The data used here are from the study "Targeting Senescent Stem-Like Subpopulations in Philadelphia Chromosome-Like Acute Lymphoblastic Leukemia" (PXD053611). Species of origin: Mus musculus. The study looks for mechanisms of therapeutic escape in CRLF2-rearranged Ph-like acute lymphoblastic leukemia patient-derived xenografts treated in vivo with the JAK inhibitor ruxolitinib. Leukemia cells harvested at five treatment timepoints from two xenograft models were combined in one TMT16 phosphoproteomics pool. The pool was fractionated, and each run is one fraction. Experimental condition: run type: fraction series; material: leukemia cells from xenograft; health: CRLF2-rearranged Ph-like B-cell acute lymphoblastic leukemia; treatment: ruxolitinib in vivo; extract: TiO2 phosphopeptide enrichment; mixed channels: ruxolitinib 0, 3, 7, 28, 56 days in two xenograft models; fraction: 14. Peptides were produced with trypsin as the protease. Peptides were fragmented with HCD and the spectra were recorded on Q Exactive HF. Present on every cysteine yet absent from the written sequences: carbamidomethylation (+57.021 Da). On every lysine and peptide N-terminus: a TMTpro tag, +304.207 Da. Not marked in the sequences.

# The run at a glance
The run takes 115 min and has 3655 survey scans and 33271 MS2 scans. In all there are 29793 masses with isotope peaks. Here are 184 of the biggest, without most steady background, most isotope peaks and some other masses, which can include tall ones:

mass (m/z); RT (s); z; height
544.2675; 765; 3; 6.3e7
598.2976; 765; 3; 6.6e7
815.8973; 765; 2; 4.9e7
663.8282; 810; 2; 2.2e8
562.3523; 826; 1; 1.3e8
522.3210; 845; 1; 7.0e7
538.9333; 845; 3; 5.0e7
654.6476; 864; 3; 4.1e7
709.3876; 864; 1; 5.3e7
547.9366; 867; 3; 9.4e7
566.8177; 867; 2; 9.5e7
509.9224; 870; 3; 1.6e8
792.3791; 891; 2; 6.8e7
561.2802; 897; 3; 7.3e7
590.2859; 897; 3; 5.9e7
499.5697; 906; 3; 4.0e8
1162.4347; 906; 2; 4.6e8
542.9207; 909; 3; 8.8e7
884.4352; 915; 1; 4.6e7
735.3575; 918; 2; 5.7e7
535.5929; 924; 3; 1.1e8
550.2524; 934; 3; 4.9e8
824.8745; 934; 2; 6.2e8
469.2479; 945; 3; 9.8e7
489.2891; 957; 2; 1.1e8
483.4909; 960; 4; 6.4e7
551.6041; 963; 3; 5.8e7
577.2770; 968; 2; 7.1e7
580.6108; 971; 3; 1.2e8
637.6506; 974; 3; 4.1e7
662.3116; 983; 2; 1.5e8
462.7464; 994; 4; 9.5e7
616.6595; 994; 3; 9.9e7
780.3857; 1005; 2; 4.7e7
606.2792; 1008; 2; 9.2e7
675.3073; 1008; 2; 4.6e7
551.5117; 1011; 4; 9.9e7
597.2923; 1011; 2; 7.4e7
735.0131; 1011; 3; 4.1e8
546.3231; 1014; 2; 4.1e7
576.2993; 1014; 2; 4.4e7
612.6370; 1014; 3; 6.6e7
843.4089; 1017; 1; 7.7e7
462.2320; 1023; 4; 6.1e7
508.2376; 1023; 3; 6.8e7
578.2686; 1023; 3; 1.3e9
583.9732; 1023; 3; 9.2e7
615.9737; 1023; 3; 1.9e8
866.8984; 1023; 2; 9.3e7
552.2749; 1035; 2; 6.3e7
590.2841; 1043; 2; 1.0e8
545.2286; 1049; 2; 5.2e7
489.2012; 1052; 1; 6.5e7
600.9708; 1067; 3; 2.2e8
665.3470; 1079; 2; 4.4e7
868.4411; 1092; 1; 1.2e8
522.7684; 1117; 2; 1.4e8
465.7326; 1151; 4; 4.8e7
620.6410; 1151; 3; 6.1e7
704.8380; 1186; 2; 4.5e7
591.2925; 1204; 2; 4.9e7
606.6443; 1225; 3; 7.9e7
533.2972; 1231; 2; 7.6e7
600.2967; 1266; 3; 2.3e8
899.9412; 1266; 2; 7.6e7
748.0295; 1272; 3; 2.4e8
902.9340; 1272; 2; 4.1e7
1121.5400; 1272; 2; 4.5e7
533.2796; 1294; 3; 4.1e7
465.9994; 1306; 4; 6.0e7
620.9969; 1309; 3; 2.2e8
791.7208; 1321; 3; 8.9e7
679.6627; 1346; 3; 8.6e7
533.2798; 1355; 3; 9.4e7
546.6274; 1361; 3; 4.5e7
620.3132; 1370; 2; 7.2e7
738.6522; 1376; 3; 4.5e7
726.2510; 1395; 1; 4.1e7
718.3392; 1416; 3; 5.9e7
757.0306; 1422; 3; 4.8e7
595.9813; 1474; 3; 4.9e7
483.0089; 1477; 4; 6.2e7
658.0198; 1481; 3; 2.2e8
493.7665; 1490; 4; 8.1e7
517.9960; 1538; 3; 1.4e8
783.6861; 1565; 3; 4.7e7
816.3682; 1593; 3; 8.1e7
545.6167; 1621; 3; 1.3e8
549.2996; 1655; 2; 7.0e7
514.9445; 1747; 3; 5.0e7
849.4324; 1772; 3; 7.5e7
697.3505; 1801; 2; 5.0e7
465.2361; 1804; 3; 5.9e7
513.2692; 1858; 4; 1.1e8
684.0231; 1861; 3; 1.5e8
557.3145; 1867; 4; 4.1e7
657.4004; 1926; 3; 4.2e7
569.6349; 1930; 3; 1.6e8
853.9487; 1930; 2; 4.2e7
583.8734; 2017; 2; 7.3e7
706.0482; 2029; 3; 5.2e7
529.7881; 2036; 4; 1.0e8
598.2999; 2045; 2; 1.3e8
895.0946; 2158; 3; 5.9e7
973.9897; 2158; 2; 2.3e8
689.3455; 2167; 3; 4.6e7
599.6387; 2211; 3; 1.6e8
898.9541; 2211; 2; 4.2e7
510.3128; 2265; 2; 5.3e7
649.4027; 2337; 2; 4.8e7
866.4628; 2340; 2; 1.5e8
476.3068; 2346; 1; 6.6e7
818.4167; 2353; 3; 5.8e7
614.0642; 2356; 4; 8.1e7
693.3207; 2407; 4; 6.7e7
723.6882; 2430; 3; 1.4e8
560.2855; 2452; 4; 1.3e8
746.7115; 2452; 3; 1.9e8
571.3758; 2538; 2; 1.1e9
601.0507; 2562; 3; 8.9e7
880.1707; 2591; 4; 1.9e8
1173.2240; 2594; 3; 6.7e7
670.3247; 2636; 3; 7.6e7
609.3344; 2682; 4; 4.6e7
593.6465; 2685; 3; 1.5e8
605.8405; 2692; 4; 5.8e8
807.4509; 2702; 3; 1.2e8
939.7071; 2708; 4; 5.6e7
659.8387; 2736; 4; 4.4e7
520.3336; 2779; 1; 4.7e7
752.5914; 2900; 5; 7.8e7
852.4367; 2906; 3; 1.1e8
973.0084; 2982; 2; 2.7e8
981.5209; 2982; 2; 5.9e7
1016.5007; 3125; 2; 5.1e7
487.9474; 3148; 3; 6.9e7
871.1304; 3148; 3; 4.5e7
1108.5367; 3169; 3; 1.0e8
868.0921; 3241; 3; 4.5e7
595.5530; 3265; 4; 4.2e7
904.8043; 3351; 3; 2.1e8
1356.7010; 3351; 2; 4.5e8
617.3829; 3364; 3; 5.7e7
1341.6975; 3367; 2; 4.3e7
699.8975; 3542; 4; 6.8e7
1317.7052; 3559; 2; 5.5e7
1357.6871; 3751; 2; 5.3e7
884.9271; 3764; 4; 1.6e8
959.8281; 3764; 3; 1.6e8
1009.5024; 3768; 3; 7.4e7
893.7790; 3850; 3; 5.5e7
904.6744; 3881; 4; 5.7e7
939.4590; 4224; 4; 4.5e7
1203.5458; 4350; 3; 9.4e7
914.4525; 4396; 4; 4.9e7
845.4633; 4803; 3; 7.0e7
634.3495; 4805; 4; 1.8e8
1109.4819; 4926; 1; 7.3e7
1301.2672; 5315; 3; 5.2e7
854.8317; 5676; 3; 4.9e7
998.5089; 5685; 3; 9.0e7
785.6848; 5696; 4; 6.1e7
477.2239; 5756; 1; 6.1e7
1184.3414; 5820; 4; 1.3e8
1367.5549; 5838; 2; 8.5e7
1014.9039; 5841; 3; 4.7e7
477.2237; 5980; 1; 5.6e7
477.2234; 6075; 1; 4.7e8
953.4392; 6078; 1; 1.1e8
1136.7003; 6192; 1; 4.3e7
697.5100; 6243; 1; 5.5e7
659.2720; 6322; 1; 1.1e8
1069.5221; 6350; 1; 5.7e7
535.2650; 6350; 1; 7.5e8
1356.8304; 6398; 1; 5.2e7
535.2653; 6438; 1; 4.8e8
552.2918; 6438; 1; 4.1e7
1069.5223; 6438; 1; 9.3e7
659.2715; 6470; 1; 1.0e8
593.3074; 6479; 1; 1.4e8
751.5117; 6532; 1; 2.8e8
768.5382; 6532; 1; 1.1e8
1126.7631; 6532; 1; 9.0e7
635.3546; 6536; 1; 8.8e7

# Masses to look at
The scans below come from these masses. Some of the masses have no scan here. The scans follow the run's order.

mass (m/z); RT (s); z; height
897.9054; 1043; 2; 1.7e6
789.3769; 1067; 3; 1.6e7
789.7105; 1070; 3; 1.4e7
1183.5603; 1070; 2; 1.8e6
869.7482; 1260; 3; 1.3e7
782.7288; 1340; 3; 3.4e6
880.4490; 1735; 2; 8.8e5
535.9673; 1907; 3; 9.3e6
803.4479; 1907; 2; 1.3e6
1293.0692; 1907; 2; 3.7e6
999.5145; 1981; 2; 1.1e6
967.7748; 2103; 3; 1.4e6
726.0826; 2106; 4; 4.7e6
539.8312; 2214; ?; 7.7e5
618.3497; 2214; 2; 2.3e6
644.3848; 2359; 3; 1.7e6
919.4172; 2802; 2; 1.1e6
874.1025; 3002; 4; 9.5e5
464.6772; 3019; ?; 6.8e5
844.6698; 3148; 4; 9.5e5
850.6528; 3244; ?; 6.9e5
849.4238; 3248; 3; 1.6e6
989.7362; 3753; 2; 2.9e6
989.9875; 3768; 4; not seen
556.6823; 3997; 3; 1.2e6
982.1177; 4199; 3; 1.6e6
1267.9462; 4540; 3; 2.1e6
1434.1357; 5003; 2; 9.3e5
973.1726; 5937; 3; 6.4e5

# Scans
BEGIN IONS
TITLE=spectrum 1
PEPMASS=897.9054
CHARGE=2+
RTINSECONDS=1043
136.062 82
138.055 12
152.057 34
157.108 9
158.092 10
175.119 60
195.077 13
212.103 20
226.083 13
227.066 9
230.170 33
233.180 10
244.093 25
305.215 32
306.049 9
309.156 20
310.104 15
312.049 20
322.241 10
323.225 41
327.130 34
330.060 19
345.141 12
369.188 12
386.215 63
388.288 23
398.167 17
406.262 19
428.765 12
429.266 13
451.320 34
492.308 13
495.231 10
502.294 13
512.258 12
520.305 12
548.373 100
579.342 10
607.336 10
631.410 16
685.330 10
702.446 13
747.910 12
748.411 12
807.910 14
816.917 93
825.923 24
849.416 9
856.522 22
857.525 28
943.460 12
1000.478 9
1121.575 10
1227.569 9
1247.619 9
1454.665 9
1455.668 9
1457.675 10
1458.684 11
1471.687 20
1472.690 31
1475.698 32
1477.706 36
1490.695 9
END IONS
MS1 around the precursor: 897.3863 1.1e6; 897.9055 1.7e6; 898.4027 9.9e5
ID: TNSM[Oxidation]SSSGLGS[Phospho]PNR (85%) or TNSM[Oxidation]S[Phospho]SSGLGSPNR (5%)
Too few site-determining ions to place the modification firmly.
Explained peaks (first sequence):
y1-H2O: 157.108
y1-NH3: 158.092
y1: 175.119
tag ion: 305.215
y3-NH3: 369.188
y3: 386.215
b1: 406.262
a2: 492.308
b2-H2O: 502.294
y5-H3PO4: 512.258
b2: 520.305
a3: 579.342
b3: 607.336
y10-H3PO4: 943.460
b9-CH4SO: 1121.575

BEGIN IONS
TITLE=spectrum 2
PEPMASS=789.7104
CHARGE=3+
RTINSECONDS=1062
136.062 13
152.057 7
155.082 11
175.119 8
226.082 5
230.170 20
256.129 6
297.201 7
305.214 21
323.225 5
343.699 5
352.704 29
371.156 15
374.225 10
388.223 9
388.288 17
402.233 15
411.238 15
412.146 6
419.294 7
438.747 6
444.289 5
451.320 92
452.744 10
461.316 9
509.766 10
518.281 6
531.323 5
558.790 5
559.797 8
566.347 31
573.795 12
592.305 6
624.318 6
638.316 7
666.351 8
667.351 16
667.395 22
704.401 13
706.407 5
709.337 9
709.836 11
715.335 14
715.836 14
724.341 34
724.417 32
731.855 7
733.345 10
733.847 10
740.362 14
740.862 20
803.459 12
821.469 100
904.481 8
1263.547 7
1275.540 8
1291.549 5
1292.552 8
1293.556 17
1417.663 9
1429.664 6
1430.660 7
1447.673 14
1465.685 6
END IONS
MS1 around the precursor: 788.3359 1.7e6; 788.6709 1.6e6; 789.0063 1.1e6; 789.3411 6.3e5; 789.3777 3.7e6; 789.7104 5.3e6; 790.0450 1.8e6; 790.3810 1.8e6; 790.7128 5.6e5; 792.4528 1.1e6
ID: RSSS[Phospho]AENQEGDPGTDK selected as M+1 (70%) or RSS[Phospho]SAENQEGDPGTDK selected as M+1 (20%) or RS[Phospho]SSAENQEGDPGTDK selected as M+1 (5%)
Too few site-determining ions to place the modification firmly.
Explained peaks (first sequence):
PG internal: 155.082
PGT internal: 256.129
tag ion: 305.214
b4-H3PO4^2: 352.704
DPGT internal: 371.156
b5-H3PO4^2: 388.223
y5-H2O^2: 402.233
y5^2: 411.238
y1: 451.320
b6-H3PO4^2: 452.744
b1: 461.316
b7-H3PO4^2: 509.766
b2-NH3: 531.323
y2: 566.347
b8-H3PO4^2: 573.795
b9-H3PO4^2: 638.316
y3: 667.395
b4-H3PO4: 704.401
y4-H2O: 706.407
b11-H3PO4^2: 724.341
y4: 724.417
y5-H2O: 803.459
y5: 821.469
b6-H3PO4: 904.481
b11-H3PO4: 1447.673

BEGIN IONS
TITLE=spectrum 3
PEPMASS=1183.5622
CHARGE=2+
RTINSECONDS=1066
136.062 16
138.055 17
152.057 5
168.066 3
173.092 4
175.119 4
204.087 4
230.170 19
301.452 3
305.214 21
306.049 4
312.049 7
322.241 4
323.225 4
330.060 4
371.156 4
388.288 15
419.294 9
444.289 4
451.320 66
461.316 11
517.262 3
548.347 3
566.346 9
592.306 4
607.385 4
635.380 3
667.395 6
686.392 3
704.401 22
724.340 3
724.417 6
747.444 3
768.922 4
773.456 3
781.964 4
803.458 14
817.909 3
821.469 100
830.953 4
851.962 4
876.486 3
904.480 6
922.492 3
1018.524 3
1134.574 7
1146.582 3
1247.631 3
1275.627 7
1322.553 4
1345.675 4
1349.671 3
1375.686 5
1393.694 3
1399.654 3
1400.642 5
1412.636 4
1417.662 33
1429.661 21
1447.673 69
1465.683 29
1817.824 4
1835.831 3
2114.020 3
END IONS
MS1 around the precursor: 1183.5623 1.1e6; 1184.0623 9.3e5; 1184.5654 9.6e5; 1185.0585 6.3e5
ID: RSSS[Phospho]AENQEGDPGTDK (95%)
Explained peaks:
tag ion: 305.214
DPGT internal: 371.156
y1: 451.320
b1: 461.316
b2: 548.347
y2: 566.346
a3: 607.385
b3: 635.380
y3: 667.395
b4-H3PO4: 704.401
b11-H3PO4^2: 724.340
y4: 724.417
y5-H2O: 803.458
y5: 821.469
b6-H3PO4: 904.480
b7-H3PO4: 1018.524
precursor-H3PO4^2: 1134.574
b8-H3PO4: 1146.582
b9-H3PO4: 1275.627
b11-H3PO4: 1447.673
b15-H3PO4: 1817.824

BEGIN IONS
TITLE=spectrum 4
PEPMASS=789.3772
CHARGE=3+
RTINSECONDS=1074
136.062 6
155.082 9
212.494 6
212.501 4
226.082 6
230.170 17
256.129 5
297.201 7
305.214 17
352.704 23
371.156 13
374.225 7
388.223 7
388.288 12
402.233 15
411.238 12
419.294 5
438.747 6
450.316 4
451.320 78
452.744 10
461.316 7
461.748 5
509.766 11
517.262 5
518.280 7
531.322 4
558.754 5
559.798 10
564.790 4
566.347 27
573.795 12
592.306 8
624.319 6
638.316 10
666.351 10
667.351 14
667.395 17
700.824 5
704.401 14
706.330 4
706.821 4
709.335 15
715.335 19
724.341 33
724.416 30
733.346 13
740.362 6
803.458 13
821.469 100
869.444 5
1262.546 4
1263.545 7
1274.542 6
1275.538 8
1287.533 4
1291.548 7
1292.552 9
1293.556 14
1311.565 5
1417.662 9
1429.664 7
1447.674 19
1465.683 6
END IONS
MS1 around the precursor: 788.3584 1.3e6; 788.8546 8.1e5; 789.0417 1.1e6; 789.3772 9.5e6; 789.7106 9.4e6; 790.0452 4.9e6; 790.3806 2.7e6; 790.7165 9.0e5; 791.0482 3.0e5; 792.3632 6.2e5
The same neutral mass as scan 3, at another charge and at about the same time. Shared peaks include that scan's b1, y1, y2, y3, y4 and y5.
ID: RSSS[Phospho]AENQEGDPGTDK (75%) or RSS[Phospho]SAENQEGDPGTDK (20%) or RS[Phospho]SSAENQEGDPGTDK (5%)
Too few site-determining ions to place the modification firmly.
Explained peaks (first sequence):
PG internal: 155.082
PGT internal: 256.129
tag ion: 305.214
b4-H3PO4^2: 352.704
DPGT internal: 371.156
b5-H3PO4^2: 388.223
y5-H2O^2: 402.233
y5^2: 411.238
y1: 451.320
b6-H3PO4^2: 452.744
b1: 461.316
b7-H3PO4^2: 509.766
b2-NH3: 531.322
b7^2: 558.754
y2: 566.347
b8-H3PO4^2: 573.795
b9-H3PO4^2: 638.316
y3: 667.395
b4-H3PO4: 704.401
b11-H3PO4^2: 724.341
y4: 724.416
y5-H2O: 803.458
y5: 821.469
b11-H3PO4: 1447.674

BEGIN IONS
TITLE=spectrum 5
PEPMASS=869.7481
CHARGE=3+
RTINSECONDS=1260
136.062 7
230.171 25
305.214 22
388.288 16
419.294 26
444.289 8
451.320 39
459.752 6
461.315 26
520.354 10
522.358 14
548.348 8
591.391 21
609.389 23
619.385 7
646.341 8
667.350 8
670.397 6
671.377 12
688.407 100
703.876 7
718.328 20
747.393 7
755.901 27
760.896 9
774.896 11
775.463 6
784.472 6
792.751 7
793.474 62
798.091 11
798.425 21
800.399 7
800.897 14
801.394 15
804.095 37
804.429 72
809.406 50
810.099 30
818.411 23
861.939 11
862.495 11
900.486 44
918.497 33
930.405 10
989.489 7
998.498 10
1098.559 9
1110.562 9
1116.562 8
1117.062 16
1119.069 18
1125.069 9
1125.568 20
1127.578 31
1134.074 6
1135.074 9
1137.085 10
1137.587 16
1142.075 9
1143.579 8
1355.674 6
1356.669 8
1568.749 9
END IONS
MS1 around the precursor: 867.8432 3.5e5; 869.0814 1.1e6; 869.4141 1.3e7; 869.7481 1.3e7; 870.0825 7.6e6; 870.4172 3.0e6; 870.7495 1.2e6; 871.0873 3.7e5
ID: RSAS[Phospho]PDYNRTNS[Phospho]PSSAK selected as M+1 (80%) or RSAS[Phospho]PDYNRTNSPS[Phospho]SAK selected as M+1 (15%)
Too few site-determining ions to place the modification firmly.
Explained peaks (first sequence):
tag ion: 305.214
y1: 451.320
b1: 461.315
a2: 520.354
y2: 522.358
b2: 548.348
a3: 591.391
y3: 609.389
b3: 619.385
b9-H3PO4^2: 667.350
b4-H3PO4: 688.407
y11-H3PO4^2: 755.901
b11-H3PO4^2: 774.896
y5-H2O: 775.463
y5: 793.474
y13-H3PO4^2: 861.939
y6-H3PO4: 862.495
b6-H3PO4: 900.486

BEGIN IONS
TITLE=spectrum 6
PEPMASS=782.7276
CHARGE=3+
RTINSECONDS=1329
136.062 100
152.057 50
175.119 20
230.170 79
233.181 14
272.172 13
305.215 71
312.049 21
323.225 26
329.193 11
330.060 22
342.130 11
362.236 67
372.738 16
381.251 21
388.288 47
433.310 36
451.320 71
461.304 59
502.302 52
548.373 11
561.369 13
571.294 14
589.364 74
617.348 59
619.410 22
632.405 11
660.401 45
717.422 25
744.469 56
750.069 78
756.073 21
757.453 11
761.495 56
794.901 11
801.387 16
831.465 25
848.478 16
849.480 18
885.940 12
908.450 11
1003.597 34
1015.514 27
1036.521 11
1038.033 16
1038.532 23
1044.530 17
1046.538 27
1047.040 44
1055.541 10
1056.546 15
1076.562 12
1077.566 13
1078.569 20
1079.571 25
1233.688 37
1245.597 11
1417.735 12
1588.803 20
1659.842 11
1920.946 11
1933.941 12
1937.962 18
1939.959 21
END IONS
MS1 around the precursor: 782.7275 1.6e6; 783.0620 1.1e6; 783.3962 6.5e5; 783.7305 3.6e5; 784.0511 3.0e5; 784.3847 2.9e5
ID: GVQAGNS[Phospho]DTEGGQPGRK (99%)
Explained peaks:
tag ion: 305.215
b1: 362.236
y4-NH3^2: 372.738
y4^2: 381.251
a2: 433.310
y1: 451.320
b2: 461.304
y7^2: 502.302
a3: 561.369
b3: 589.364
y9^2: 617.348
a4: 632.405
b4: 660.401
b5: 717.422
y4-NH3: 744.469
precursor-H3PO4^3: 750.069
y4: 761.495
y13-H3PO4^2: 794.901
b6: 831.465
y7: 1003.597
b8-H3PO4: 1015.514
y9: 1233.688
b10-H3PO4: 1245.597
y11-H3PO4: 1417.735
y13-H3PO4: 1588.803
y14-H3PO4: 1659.842

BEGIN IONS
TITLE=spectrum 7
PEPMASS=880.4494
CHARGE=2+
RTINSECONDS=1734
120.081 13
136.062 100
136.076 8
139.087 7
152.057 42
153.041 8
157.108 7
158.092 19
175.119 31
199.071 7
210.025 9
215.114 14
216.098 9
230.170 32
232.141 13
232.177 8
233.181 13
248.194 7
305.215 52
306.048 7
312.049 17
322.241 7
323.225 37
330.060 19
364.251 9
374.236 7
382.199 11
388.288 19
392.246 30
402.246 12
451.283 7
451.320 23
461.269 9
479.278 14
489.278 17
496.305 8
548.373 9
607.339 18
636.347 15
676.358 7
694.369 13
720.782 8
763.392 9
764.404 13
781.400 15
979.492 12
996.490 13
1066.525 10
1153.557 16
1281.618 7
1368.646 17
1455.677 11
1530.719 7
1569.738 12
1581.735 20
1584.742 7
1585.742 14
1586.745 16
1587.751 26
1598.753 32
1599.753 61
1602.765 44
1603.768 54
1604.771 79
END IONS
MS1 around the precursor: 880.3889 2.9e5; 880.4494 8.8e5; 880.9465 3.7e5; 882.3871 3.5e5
ID: SSQSSSQQFSGIGR (99%)
Explained peaks:
immonium F: 120.081
y1-H2O: 157.108
y1-NH3: 158.092
y1: 175.119
y2-NH3: 215.114
y2: 232.141
tag ion: 305.215
a1: 364.251
b1: 392.246
y4: 402.246
a2: 451.283
b2-H2O: 461.269
b2: 479.278
y5: 489.278
b3: 607.339
y6: 636.347
b4-H2O: 676.358
b4: 694.369
b5-H2O: 763.392
y7: 764.404
b5: 781.400
y9: 979.492
b7: 996.490
y10: 1066.525
y11: 1153.557
y12: 1281.618
y13: 1368.646

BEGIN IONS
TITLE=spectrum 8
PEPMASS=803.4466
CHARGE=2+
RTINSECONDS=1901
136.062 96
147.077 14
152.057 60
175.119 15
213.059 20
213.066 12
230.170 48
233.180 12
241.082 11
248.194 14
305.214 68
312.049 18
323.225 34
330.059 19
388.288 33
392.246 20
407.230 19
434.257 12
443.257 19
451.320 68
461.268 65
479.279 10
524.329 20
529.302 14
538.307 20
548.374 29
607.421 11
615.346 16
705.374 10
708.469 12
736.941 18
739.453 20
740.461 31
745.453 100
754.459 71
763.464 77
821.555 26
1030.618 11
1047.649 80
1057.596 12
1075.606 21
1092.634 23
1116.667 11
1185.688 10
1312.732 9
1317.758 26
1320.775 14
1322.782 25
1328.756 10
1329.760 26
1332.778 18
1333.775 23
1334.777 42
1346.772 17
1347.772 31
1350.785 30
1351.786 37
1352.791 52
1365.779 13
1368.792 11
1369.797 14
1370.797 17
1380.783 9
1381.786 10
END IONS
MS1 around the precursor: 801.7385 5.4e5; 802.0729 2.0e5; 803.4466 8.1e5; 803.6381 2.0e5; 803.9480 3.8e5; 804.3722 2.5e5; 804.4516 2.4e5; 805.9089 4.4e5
ID: SS[Phospho]PELTRK (99%)
Explained peaks:
tag ion: 305.214
b1: 392.246
y1: 451.320
b2-H3PO4: 461.268
y6^2: 524.329
b7-H3PO4^2: 529.302
y2: 607.421
y3: 708.469
precursor-H3PO4^2: 754.459
y4: 821.555
y6-NH3: 1030.618
y6: 1047.649
b7-H3PO4: 1057.596
y7-H3PO4: 1116.667

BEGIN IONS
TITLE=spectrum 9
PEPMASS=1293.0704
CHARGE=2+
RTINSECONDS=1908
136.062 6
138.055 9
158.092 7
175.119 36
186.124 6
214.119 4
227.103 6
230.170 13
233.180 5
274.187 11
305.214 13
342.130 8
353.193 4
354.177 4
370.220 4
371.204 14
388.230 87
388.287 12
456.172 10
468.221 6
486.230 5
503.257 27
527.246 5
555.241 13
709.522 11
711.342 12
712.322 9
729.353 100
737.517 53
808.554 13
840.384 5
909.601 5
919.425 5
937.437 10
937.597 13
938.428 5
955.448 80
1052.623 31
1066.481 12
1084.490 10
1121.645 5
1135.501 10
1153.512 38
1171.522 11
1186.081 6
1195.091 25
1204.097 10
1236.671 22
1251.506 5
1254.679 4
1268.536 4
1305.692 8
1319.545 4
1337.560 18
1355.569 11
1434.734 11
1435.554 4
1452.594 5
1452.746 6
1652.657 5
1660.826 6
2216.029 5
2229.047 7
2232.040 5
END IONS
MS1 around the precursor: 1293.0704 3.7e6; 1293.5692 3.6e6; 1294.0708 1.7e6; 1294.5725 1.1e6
ID: KAEDS[Phospho]DS[Phospho]EPEPEDNVR (99%)
Explained peaks:
y1-NH3: 158.092
y1: 175.119
NV-CO internal: 186.124
NV internal: 214.119
EP internal: 227.103
y2: 274.187
tag ion: 305.214
PED internal: 342.130
y3-H2O: 370.220
y3-NH3: 371.204
y3: 388.230
PEDN internal: 456.172
y4-NH3: 486.230
y4: 503.257
PEDNV internal: 555.241
a1: 709.522
y6-H2O: 711.342
y6-NH3: 712.322
y6: 729.353
b1: 737.517
b2: 808.554
y7-H2O: 840.384
a3: 909.601
y8-H2O: 937.437
b3: 937.597
y8-NH3: 938.428
y8: 955.448
b4: 1052.623
y9-H2O: 1066.481
y9: 1084.490
b5-H3PO4: 1121.645
y10-H3PO4: 1153.512
b6-H3PO4: 1236.671
y11-H3PO4: 1268.536

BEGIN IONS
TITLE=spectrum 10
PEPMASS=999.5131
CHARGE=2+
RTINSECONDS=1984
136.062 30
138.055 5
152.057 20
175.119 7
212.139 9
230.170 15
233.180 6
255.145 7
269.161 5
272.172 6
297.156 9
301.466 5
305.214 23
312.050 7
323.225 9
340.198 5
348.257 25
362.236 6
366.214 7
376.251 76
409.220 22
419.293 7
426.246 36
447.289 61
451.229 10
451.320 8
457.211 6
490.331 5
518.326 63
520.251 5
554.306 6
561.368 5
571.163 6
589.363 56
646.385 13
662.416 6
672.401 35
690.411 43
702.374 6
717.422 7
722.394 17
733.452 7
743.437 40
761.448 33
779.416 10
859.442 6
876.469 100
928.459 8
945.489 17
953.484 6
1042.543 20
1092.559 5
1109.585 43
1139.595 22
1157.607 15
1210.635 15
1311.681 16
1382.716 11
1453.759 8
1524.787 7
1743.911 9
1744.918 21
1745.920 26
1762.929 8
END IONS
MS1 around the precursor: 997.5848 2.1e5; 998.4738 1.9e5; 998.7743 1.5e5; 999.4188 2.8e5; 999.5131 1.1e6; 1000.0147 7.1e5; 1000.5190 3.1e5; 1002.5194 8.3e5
ID: AAAATAPPS[Phospho]PGPAQPGPR (99%)
Explained peaks:
y1: 175.119
y2-NH3: 255.145
y2: 272.172
PAQ internal: 297.156
tag ion: 305.214
a1: 348.257
b1: 376.251
y4-NH3: 409.220
a2: 419.293
y4: 426.246
b2: 447.289
PGPAQ internal: 451.229
a3: 490.331
b3: 518.326
y5: 554.306
a4: 561.368
b4: 589.363
a5: 662.416
b5-H2O: 672.401
b5: 690.411
y7: 722.394
a6: 733.452
b6-H2O: 743.437
b6: 761.448
y8: 779.416
y9-NH3: 859.442
y9: 876.469
y10-H3PO4: 945.489
y11-H3PO4: 1042.543
y12-H3PO4: 1139.595
y13-H3PO4: 1210.635
y14-H3PO4: 1311.681
y15-H3PO4: 1382.716
y16-H3PO4: 1453.759
y17-H3PO4: 1524.787

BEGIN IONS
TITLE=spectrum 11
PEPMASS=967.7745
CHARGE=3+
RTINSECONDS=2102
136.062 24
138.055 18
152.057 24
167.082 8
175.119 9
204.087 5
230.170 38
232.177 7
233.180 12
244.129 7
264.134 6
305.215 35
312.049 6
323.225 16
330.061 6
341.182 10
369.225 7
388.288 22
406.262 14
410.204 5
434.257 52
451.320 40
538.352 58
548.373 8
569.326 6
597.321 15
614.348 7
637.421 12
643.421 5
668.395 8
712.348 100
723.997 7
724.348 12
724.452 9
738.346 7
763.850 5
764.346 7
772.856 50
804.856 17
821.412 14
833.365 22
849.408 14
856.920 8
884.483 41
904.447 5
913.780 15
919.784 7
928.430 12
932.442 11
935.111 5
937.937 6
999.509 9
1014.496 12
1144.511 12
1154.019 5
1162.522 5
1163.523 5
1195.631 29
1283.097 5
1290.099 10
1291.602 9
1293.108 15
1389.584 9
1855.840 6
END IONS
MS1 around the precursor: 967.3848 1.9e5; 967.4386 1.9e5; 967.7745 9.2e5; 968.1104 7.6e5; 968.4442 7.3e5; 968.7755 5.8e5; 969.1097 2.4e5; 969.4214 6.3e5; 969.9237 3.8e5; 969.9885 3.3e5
ID: EYDHM[Oxidation]NGSRES[Phospho]PVDCSVSK (85%) or EYDHM[Oxidation]NGS[Phospho]RESPVDCSVSK (10%)
Too few site-determining ions to place the modification firmly.
Explained peaks (first sequence):
tag ion: 305.215
a1: 406.262
b1: 434.257
y1: 451.320
y2: 538.352
a2: 569.326
b2: 597.321
y3: 637.421
b3: 712.348
y4: 724.452
b11-H3PO4^2: 804.856
a4: 821.412
b4: 849.408
y5: 884.483
y14-H3PO4^2: 904.447
b5-CH4SO: 932.442
precursor-H3PO4^3: 935.111
y6: 999.509
y8: 1195.631

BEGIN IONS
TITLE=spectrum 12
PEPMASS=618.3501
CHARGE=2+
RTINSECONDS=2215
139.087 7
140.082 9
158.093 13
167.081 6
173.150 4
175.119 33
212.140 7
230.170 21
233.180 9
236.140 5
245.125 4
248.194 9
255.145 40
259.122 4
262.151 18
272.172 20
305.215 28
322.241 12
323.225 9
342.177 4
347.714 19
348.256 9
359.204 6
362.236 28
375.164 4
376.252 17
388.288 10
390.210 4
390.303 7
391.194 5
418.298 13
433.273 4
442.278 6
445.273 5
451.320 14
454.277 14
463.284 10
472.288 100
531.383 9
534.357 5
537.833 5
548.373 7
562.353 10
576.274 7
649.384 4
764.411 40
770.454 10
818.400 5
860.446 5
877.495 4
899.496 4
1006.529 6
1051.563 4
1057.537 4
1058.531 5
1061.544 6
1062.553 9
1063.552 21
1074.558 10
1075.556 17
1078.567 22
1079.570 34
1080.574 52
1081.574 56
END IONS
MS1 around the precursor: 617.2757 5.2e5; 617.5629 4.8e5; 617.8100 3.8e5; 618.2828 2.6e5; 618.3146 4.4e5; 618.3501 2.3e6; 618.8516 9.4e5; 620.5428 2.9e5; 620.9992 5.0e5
ID: ASVSDLSPR (99%)
Explained peaks:
y1-NH3: 158.093
y1: 175.119
y2-NH3: 255.145
y2: 272.172
tag ion: 305.215
y3-NH3: 342.177
a1: 348.256
y3: 359.204
b1: 376.252
b2-H2O: 445.273
y4-H2O: 454.277
b2: 463.284
y4: 472.288
a3: 534.357
b3: 562.353
b4: 649.384
b5: 764.411
y8: 860.446
b6: 877.495

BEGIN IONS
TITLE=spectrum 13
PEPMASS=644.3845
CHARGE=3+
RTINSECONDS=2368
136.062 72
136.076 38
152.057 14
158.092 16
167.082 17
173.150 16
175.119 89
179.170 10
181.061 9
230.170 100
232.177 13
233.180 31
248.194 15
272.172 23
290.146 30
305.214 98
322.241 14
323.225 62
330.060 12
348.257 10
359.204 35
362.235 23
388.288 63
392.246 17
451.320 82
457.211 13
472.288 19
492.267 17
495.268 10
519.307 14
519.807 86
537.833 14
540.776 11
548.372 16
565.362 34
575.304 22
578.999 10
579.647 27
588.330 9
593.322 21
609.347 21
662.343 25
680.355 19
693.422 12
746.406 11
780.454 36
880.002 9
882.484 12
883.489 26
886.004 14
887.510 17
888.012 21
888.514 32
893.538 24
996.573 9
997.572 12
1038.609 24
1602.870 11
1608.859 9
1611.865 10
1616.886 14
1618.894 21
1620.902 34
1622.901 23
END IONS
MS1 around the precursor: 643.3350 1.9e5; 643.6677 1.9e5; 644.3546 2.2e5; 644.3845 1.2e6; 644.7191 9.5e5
ID: GKEDISQNK (99%)
Explained peaks:
tag ion: 305.214
b1: 362.235
y1: 451.320
b4^2: 519.807
y2: 565.362
y3: 693.422
y4: 780.454
y5: 893.538
b4: 1038.609

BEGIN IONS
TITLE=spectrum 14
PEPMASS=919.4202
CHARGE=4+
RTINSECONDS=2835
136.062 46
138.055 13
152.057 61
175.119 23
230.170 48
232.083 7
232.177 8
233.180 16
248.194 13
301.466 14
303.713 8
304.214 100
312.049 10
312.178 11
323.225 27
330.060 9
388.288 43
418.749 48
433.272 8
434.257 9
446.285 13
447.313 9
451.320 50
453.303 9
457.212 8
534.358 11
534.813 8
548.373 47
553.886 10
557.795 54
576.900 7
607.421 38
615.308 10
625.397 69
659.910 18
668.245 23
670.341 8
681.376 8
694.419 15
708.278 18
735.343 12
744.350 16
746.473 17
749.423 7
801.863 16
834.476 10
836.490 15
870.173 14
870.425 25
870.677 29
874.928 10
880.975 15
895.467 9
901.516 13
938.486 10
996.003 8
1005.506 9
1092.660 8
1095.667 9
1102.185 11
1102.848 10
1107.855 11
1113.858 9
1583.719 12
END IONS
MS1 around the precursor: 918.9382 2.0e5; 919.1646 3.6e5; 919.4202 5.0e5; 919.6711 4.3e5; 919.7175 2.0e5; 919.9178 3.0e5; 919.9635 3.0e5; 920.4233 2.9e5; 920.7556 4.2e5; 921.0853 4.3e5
ID: unknown

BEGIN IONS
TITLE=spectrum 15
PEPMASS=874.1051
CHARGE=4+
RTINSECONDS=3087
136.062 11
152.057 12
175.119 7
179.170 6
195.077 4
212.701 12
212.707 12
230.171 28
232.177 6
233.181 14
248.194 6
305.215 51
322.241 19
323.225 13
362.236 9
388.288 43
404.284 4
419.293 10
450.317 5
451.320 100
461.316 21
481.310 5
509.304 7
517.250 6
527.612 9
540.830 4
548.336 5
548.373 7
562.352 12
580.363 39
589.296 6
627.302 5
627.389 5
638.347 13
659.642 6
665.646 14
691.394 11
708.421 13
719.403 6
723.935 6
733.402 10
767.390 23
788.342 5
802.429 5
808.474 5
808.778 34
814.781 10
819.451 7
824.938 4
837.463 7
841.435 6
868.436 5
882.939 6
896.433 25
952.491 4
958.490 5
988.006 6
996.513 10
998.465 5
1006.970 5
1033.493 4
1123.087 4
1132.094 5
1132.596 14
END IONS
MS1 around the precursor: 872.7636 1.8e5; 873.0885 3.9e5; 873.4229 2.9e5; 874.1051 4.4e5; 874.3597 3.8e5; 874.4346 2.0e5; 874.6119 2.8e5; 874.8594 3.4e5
ID: GFEEEHKDS[Phospho]DDDS[Phospho]S[Phospho]DDEQEK (95%)
Explained peaks:
tag ion: 305.215
b1: 362.236
y1: 451.320
a2: 481.310
b2: 509.304
b6^2: 517.250
b8^3: 527.612
y2-H2O: 562.352
y2: 580.363
b3: 638.347
y3-NH3: 691.394
y3: 708.421
b7^2: 733.402
b4: 767.390
y4-H2O: 819.451
y4: 837.463
a5: 868.436
b10-H3PO4^2: 882.939
b5: 896.433
y5: 952.491
b6: 1033.493

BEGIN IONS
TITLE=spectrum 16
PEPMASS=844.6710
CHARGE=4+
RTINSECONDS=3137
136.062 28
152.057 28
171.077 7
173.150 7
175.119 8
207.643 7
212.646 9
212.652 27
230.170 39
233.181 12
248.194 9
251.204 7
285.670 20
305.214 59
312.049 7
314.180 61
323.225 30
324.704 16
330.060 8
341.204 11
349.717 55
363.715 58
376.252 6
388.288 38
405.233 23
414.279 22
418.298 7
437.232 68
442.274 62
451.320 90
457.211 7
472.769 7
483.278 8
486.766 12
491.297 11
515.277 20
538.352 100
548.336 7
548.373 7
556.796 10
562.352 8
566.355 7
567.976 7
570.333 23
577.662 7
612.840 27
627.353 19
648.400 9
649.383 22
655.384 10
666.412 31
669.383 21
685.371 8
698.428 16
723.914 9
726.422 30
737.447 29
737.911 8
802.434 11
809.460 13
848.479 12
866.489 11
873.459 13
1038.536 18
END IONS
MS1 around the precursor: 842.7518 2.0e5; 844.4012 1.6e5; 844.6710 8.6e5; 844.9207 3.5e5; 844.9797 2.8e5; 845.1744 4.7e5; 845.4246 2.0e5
ID: HQGVM[Oxidation]VGM[Oxidation]GQKDS[Phospho]YVGDEAQSK (70%) or HQGVM[Oxidation]VGM[Oxidation]GQKDSY[Phospho]VGDEAQSK (25%)
Too few site-determining ions to place the modification firmly.
Explained peaks (first sequence):
b2^2: 285.670
tag ion: 305.214
b3^2: 314.180
y3-H2O^2: 324.704
b4^2: 363.715
a1: 414.279
b5^2: 437.232
b1: 442.274
y1: 451.320
b6^2: 486.766
b7^2: 515.277
y2: 538.352
KD internal: 548.336
b2: 570.333
b3: 627.353
y3-H2O: 648.400
y3-NH3: 649.383
y3: 666.412
a4: 698.428
b4: 726.422
y4: 737.447
b5-CH4SO: 809.460
y5-H2O: 848.479
y5: 866.489
b5: 873.459
y7: 1038.536

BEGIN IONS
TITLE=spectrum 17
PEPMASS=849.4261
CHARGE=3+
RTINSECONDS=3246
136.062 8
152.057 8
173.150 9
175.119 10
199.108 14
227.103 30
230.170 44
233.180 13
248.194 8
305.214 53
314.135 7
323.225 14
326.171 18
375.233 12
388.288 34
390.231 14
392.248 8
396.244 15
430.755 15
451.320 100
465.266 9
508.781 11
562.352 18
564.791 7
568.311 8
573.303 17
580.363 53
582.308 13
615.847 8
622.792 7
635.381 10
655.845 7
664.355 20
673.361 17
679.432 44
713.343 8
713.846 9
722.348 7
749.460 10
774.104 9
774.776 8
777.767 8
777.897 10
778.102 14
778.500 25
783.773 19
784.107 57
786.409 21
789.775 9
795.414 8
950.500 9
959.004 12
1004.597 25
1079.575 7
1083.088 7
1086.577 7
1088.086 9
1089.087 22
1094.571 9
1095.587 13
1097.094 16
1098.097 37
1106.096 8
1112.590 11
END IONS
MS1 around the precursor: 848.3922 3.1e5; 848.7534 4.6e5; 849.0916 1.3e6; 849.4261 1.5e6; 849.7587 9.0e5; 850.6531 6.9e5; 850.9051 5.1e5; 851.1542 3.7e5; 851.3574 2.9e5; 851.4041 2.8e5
ID: SSRRS[Phospho]SSELS[Phospho]PEVVEK selected as M+1 (80%) or SSRRSSS[Phospho]ELS[Phospho]PEVVEK selected as M+1 (10%)
Too few site-determining ions to place the modification firmly.
Explained peaks (first sequence):
tag ion: 305.214
PEV internal: 326.171
b1: 392.248
b4^2: 396.244
b5-H3PO4^2: 430.755
y1: 451.320
y2-H2O: 562.352
y2: 580.363
b8-H3PO4^2: 582.308
b3: 635.381
y3: 679.432
b10-H3PO4^2: 722.348
y4: 778.500
y6: 1004.597

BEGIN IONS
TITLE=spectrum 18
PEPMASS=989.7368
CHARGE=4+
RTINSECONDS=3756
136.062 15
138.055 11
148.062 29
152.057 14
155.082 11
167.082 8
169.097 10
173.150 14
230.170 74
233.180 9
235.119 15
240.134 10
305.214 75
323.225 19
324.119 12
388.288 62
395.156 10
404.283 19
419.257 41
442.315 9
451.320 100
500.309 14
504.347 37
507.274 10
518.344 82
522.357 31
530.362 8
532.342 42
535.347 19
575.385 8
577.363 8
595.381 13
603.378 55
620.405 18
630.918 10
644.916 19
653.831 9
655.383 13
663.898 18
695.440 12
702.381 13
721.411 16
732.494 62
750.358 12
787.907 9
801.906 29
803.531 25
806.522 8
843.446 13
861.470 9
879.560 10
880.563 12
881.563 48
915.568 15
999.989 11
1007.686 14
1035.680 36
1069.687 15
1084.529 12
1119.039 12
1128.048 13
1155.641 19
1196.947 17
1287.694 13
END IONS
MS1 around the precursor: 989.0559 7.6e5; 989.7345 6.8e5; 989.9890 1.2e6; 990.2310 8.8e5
ID: NLAKPGVTSTS[Phospho]DS[Phospho]EDEDDQEGEKK (30%) or NLAKPGVTS[Phospho]TSDS[Phospho]EDEDDQEGEKK (25%) or NLAKPGVTST[Phospho]SDS[Phospho]EDEDDQEGEKK (20%) or NLAKPGVTS[Phospho]TS[Phospho]DSEDEDDQEGEKK (5%)
Too few site-determining ions to place the modification firmly.
Explained peaks (first sequence):
tag ion: 305.214
b1: 419.257
y2^2: 442.315
y1: 451.320
a2: 504.347
b4^2: 518.344
b2: 532.342
y4^2: 535.347
a3: 575.385
b6^2: 595.381
b3: 603.378
b7^2: 644.916
y6-NH3^2: 655.383
y6^2: 663.898
b8^2: 695.440
y7^2: 721.411
y9^2: 843.446
y12-H3PO4^2: 999.989
a4: 1007.686
b4: 1035.680
y4: 1069.687

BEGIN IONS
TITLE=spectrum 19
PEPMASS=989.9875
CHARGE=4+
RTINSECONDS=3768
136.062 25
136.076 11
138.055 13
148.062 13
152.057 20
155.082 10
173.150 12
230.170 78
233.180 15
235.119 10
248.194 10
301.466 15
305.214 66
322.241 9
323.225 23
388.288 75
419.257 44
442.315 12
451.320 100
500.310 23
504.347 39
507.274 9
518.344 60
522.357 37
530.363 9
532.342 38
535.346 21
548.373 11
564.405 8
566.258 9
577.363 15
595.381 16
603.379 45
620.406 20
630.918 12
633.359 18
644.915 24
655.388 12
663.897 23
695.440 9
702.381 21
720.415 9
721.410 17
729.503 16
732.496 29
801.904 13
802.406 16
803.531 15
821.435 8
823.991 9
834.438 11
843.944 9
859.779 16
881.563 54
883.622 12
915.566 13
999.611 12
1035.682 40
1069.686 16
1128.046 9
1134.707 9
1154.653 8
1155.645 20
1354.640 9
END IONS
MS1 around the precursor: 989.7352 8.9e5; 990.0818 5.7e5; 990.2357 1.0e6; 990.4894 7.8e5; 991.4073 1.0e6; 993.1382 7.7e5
ID: NLAKPGVTSTS[Phospho]DS[Phospho]EDEDDQEGEKK selected as M+1 (25%) or NLAKPGVTS[Phospho]TSDS[Phospho]EDEDDQEGEKK selected as M+1 (25%) or NLAKPGVTST[Phospho]SDS[Phospho]EDEDDQEGEKK selected as M+1 (20%) or NLAKPGVTS[Phospho]TS[Phospho]DSEDEDDQEGEKK selected as M+1 (10%)
Too few site-determining ions to place the modification firmly.
Explained peaks (first sequence):
tag ion: 305.214
b1: 419.257
y2^2: 442.315
y1: 451.320
a2: 504.347
b4^2: 518.344
b2: 532.342
y4^2: 535.346
b6^2: 595.381
b3: 603.379
b7^2: 644.915
y6-NH3^2: 655.388
y6^2: 663.897
b8^2: 695.440
y7^2: 721.410
b11-H3PO4^2: 823.991
y9-H2O^2: 834.438
y2: 883.622
b4: 1035.682
y4: 1069.686

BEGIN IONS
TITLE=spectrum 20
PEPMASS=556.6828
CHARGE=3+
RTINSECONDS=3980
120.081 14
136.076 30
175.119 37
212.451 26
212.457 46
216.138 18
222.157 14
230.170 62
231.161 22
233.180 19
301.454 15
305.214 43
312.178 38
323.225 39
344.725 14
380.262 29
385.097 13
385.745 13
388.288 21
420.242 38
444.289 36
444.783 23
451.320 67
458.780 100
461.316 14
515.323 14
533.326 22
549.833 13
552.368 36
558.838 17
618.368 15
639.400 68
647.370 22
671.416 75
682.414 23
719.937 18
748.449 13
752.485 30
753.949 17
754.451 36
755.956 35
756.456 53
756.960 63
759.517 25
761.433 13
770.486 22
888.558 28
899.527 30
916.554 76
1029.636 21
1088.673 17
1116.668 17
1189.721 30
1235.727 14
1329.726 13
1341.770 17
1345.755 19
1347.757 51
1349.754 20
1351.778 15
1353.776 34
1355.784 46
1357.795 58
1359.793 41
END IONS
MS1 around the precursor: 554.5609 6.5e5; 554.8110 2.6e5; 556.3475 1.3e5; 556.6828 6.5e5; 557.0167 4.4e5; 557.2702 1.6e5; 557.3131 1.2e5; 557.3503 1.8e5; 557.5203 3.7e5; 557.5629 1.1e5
ID: RINVELSTK (99%)
Explained peaks:
b1^2: 231.161
tag ion: 305.214
b3^2: 344.725
b4-NH3^2: 385.745
y1: 451.320
b5^2: 458.780
b1: 461.316
b6^2: 515.323
b7-H2O^2: 549.833
y2: 552.368
b7^2: 558.838
y3: 639.400
b3-NH3: 671.416
y4: 752.485
b4-NH3: 770.486
a5: 888.558
b5-NH3: 899.527
b5: 916.554
b6: 1029.636
a7: 1088.673
b7: 1116.668
y8-H2O: 1189.721

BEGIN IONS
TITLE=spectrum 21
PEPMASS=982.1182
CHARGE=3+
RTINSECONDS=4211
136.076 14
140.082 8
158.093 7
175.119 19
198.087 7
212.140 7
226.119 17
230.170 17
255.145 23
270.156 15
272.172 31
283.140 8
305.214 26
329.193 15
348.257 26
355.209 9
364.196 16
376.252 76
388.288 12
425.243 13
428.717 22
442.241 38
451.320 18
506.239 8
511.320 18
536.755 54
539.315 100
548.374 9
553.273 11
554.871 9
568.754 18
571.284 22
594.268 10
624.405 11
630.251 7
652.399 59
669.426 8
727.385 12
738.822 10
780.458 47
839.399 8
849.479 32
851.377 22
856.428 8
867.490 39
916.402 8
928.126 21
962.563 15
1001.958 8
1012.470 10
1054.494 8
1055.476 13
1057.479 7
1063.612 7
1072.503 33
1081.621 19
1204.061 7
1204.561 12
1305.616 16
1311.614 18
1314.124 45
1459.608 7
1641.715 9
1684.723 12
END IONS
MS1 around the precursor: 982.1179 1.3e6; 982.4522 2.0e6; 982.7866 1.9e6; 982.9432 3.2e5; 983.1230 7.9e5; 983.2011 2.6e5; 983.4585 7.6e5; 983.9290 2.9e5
ID: AYLQSITPQGYS[Phospho]DSEERESM[Oxidation]PR (65%) or AYLQSITPQGY[Phospho]SDSEERESM[Oxidation]PR (15%) or AYLQSIT[Phospho]PQGYSDSEERESM[Oxidation]PR (5%)
Too few site-determining ions to place the modification firmly.
Explained peaks (first sequence):
immonium Y: 136.076
y1-NH3: 158.093
y1: 175.119
PQ internal: 226.119
y2-NH3: 255.145
y2: 272.172
PQG internal: 283.140
tag ion: 305.214
a1: 348.257
y3-CH4SO: 355.209
b1: 376.252
y4-CH4SO: 442.241
y4: 506.239
a2: 511.320
y9-CH4SO^2: 536.755
b2: 539.315
y9^2: 568.754
y5-CH4SO: 571.284
a3: 624.405
b3: 652.399
y6-CH4SO: 727.385
b4: 780.458
b5-H2O: 849.479
y7-CH4SO: 856.428
b5: 867.490
b6-H2O: 962.563
b7-H2O: 1063.612
y9-CH4SO: 1072.503
b7: 1081.621

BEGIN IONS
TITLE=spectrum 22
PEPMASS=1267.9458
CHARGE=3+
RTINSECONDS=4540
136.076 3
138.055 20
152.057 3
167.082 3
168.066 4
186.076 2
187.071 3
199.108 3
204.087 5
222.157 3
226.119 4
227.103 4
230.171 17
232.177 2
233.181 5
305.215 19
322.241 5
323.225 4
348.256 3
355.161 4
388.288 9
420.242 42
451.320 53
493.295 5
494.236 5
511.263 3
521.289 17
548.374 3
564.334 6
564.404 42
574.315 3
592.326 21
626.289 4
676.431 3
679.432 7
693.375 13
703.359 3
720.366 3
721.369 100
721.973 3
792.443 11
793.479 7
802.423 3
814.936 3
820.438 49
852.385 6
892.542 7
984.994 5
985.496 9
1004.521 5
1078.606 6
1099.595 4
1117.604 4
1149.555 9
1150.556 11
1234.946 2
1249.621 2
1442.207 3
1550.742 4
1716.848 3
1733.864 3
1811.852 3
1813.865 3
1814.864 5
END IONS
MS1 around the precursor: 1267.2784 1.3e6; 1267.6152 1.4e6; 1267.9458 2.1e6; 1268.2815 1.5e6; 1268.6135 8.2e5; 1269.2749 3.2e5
ID: DTAEVPSLPEQRPEDGNAASS[Phospho]GEGEVNDIK selected as M+2 (45%) or DTAEVPSLPEQRPEDGNAAS[Phospho]SGEGEVNDIK selected as M+2 (40%)
Too few site-determining ions to place the modification firmly.
Explained peaks (first sequence):
GE internal: 187.071
PE-CO internal: 199.108
PE internal: 227.103
tag ion: 305.215
PEQ internal: 355.161
b1: 420.242
y1: 451.320
a2: 493.295
PEQR internal: 511.263
b2: 521.289
a3: 564.334
y2: 564.404
b3-H2O: 574.315
b3: 592.326
y3: 679.432
a4: 693.375
b4-H2O: 703.359
b4: 721.369
a5: 792.443
y4: 793.479
b5-H2O: 802.423
b5: 820.438
y5: 892.542
b15^2: 984.994
b15^2+i: 985.496
b7: 1004.521
y7: 1078.606
b8-H2O: 1099.595
b8: 1117.604
y15-H3PO4: 1733.864

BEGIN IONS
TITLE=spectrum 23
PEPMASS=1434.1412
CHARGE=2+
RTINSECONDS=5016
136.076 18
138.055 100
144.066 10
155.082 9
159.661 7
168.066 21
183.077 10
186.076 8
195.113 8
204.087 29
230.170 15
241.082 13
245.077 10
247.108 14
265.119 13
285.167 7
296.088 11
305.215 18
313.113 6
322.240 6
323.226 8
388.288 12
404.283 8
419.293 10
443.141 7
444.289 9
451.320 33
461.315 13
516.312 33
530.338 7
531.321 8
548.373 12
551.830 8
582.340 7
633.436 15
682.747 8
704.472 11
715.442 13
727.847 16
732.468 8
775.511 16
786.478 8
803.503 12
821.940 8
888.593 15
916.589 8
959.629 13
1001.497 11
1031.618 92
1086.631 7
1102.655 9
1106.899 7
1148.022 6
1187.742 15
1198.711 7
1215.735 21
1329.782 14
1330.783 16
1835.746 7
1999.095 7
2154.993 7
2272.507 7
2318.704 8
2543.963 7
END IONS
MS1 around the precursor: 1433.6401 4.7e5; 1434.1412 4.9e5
ID: RSLAALDALNT[Phospho]DDENDEEEYEA (80%) or RSLAALDALNTDDENDEEEY[Phospho]EA (10%)
Too few site-determining ions to place the modification firmly.
Explained peaks (first sequence):
immonium Y: 136.076
tag ion: 305.215
b1: 461.315
b2-H2O: 530.338
b2-NH3: 531.321
a3: 633.436
a4: 704.472
b4-NH3: 715.442
b4: 732.468
a5: 775.511
b5-NH3: 786.478
b5: 803.503
b13-H3PO4^2: 821.940
a6: 888.593
b6: 916.589
b7: 1031.618
b8: 1102.655
a9: 1187.742
b9-NH3: 1198.711
b9: 1215.735
b10: 1329.782
b10+i: 1330.783

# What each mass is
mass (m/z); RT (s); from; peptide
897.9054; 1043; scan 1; TNSM[Oxidation]SSSGLGS[Phospho]PNR (site uncertain)
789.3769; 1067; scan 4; RSSS[Phospho]AENQEGDPGTDK (site uncertain)
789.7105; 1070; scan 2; RSSS[Phospho]AENQEGDPGTDK selected as M+1 (site uncertain)
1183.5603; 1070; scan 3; RSSS[Phospho]AENQEGDPGTDK
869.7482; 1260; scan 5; RSAS[Phospho]PDYNRTNS[Phospho]PSSAK selected as M+1 (site uncertain)
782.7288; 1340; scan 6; GVQAGNS[Phospho]DTEGGQPGRK
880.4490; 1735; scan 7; SSQSSSQQFSGIGR
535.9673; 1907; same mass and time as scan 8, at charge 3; SS[Phospho]PELTRK
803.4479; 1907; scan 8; SS[Phospho]PELTRK
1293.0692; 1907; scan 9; KAEDS[Phospho]DS[Phospho]EPEPEDNVR
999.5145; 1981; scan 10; AAAATAPPS[Phospho]PGPAQPGPR
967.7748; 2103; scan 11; EYDHM[Oxidation]NGSRES[Phospho]PVDCSVSK (site uncertain)
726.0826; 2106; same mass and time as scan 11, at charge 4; EYDHM[Oxidation]NGSRES[Phospho]PVDCSVSK (site uncertain)
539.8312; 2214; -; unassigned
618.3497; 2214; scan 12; ASVSDLSPR
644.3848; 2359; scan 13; GKEDISQNK
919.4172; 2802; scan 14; unassigned
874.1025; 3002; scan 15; GFEEEHKDS[Phospho]DDDS[Phospho]S[Phospho]DDEQEK
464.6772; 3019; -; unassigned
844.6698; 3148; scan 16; HQGVM[Oxidation]VGM[Oxidation]GQKDS[Phospho]YVGDEAQSK (site uncertain)
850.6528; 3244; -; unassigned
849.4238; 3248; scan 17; SSRRS[Phospho]SSELS[Phospho]PEVVEK selected as M+1 (site uncertain)
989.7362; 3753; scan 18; NLAKPGVTSTS[Phospho]DS[Phospho]EDEDDQEGEKK (site uncertain)
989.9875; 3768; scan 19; NLAKPGVTSTS[Phospho]DS[Phospho]EDEDDQEGEKK selected as M+1 (only a guess)
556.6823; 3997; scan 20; RINVELSTK
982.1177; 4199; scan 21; AYLQSITPQGYS[Phospho]DSEERESM[Oxidation]PR (site uncertain)
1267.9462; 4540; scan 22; DTAEVPSLPEQRPEDGNAASS[Phospho]GEGEVNDIK selected as M+2 (site uncertain)
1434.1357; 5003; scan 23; RSLAALDALNT[Phospho]DDENDEEEYEA (site uncertain)
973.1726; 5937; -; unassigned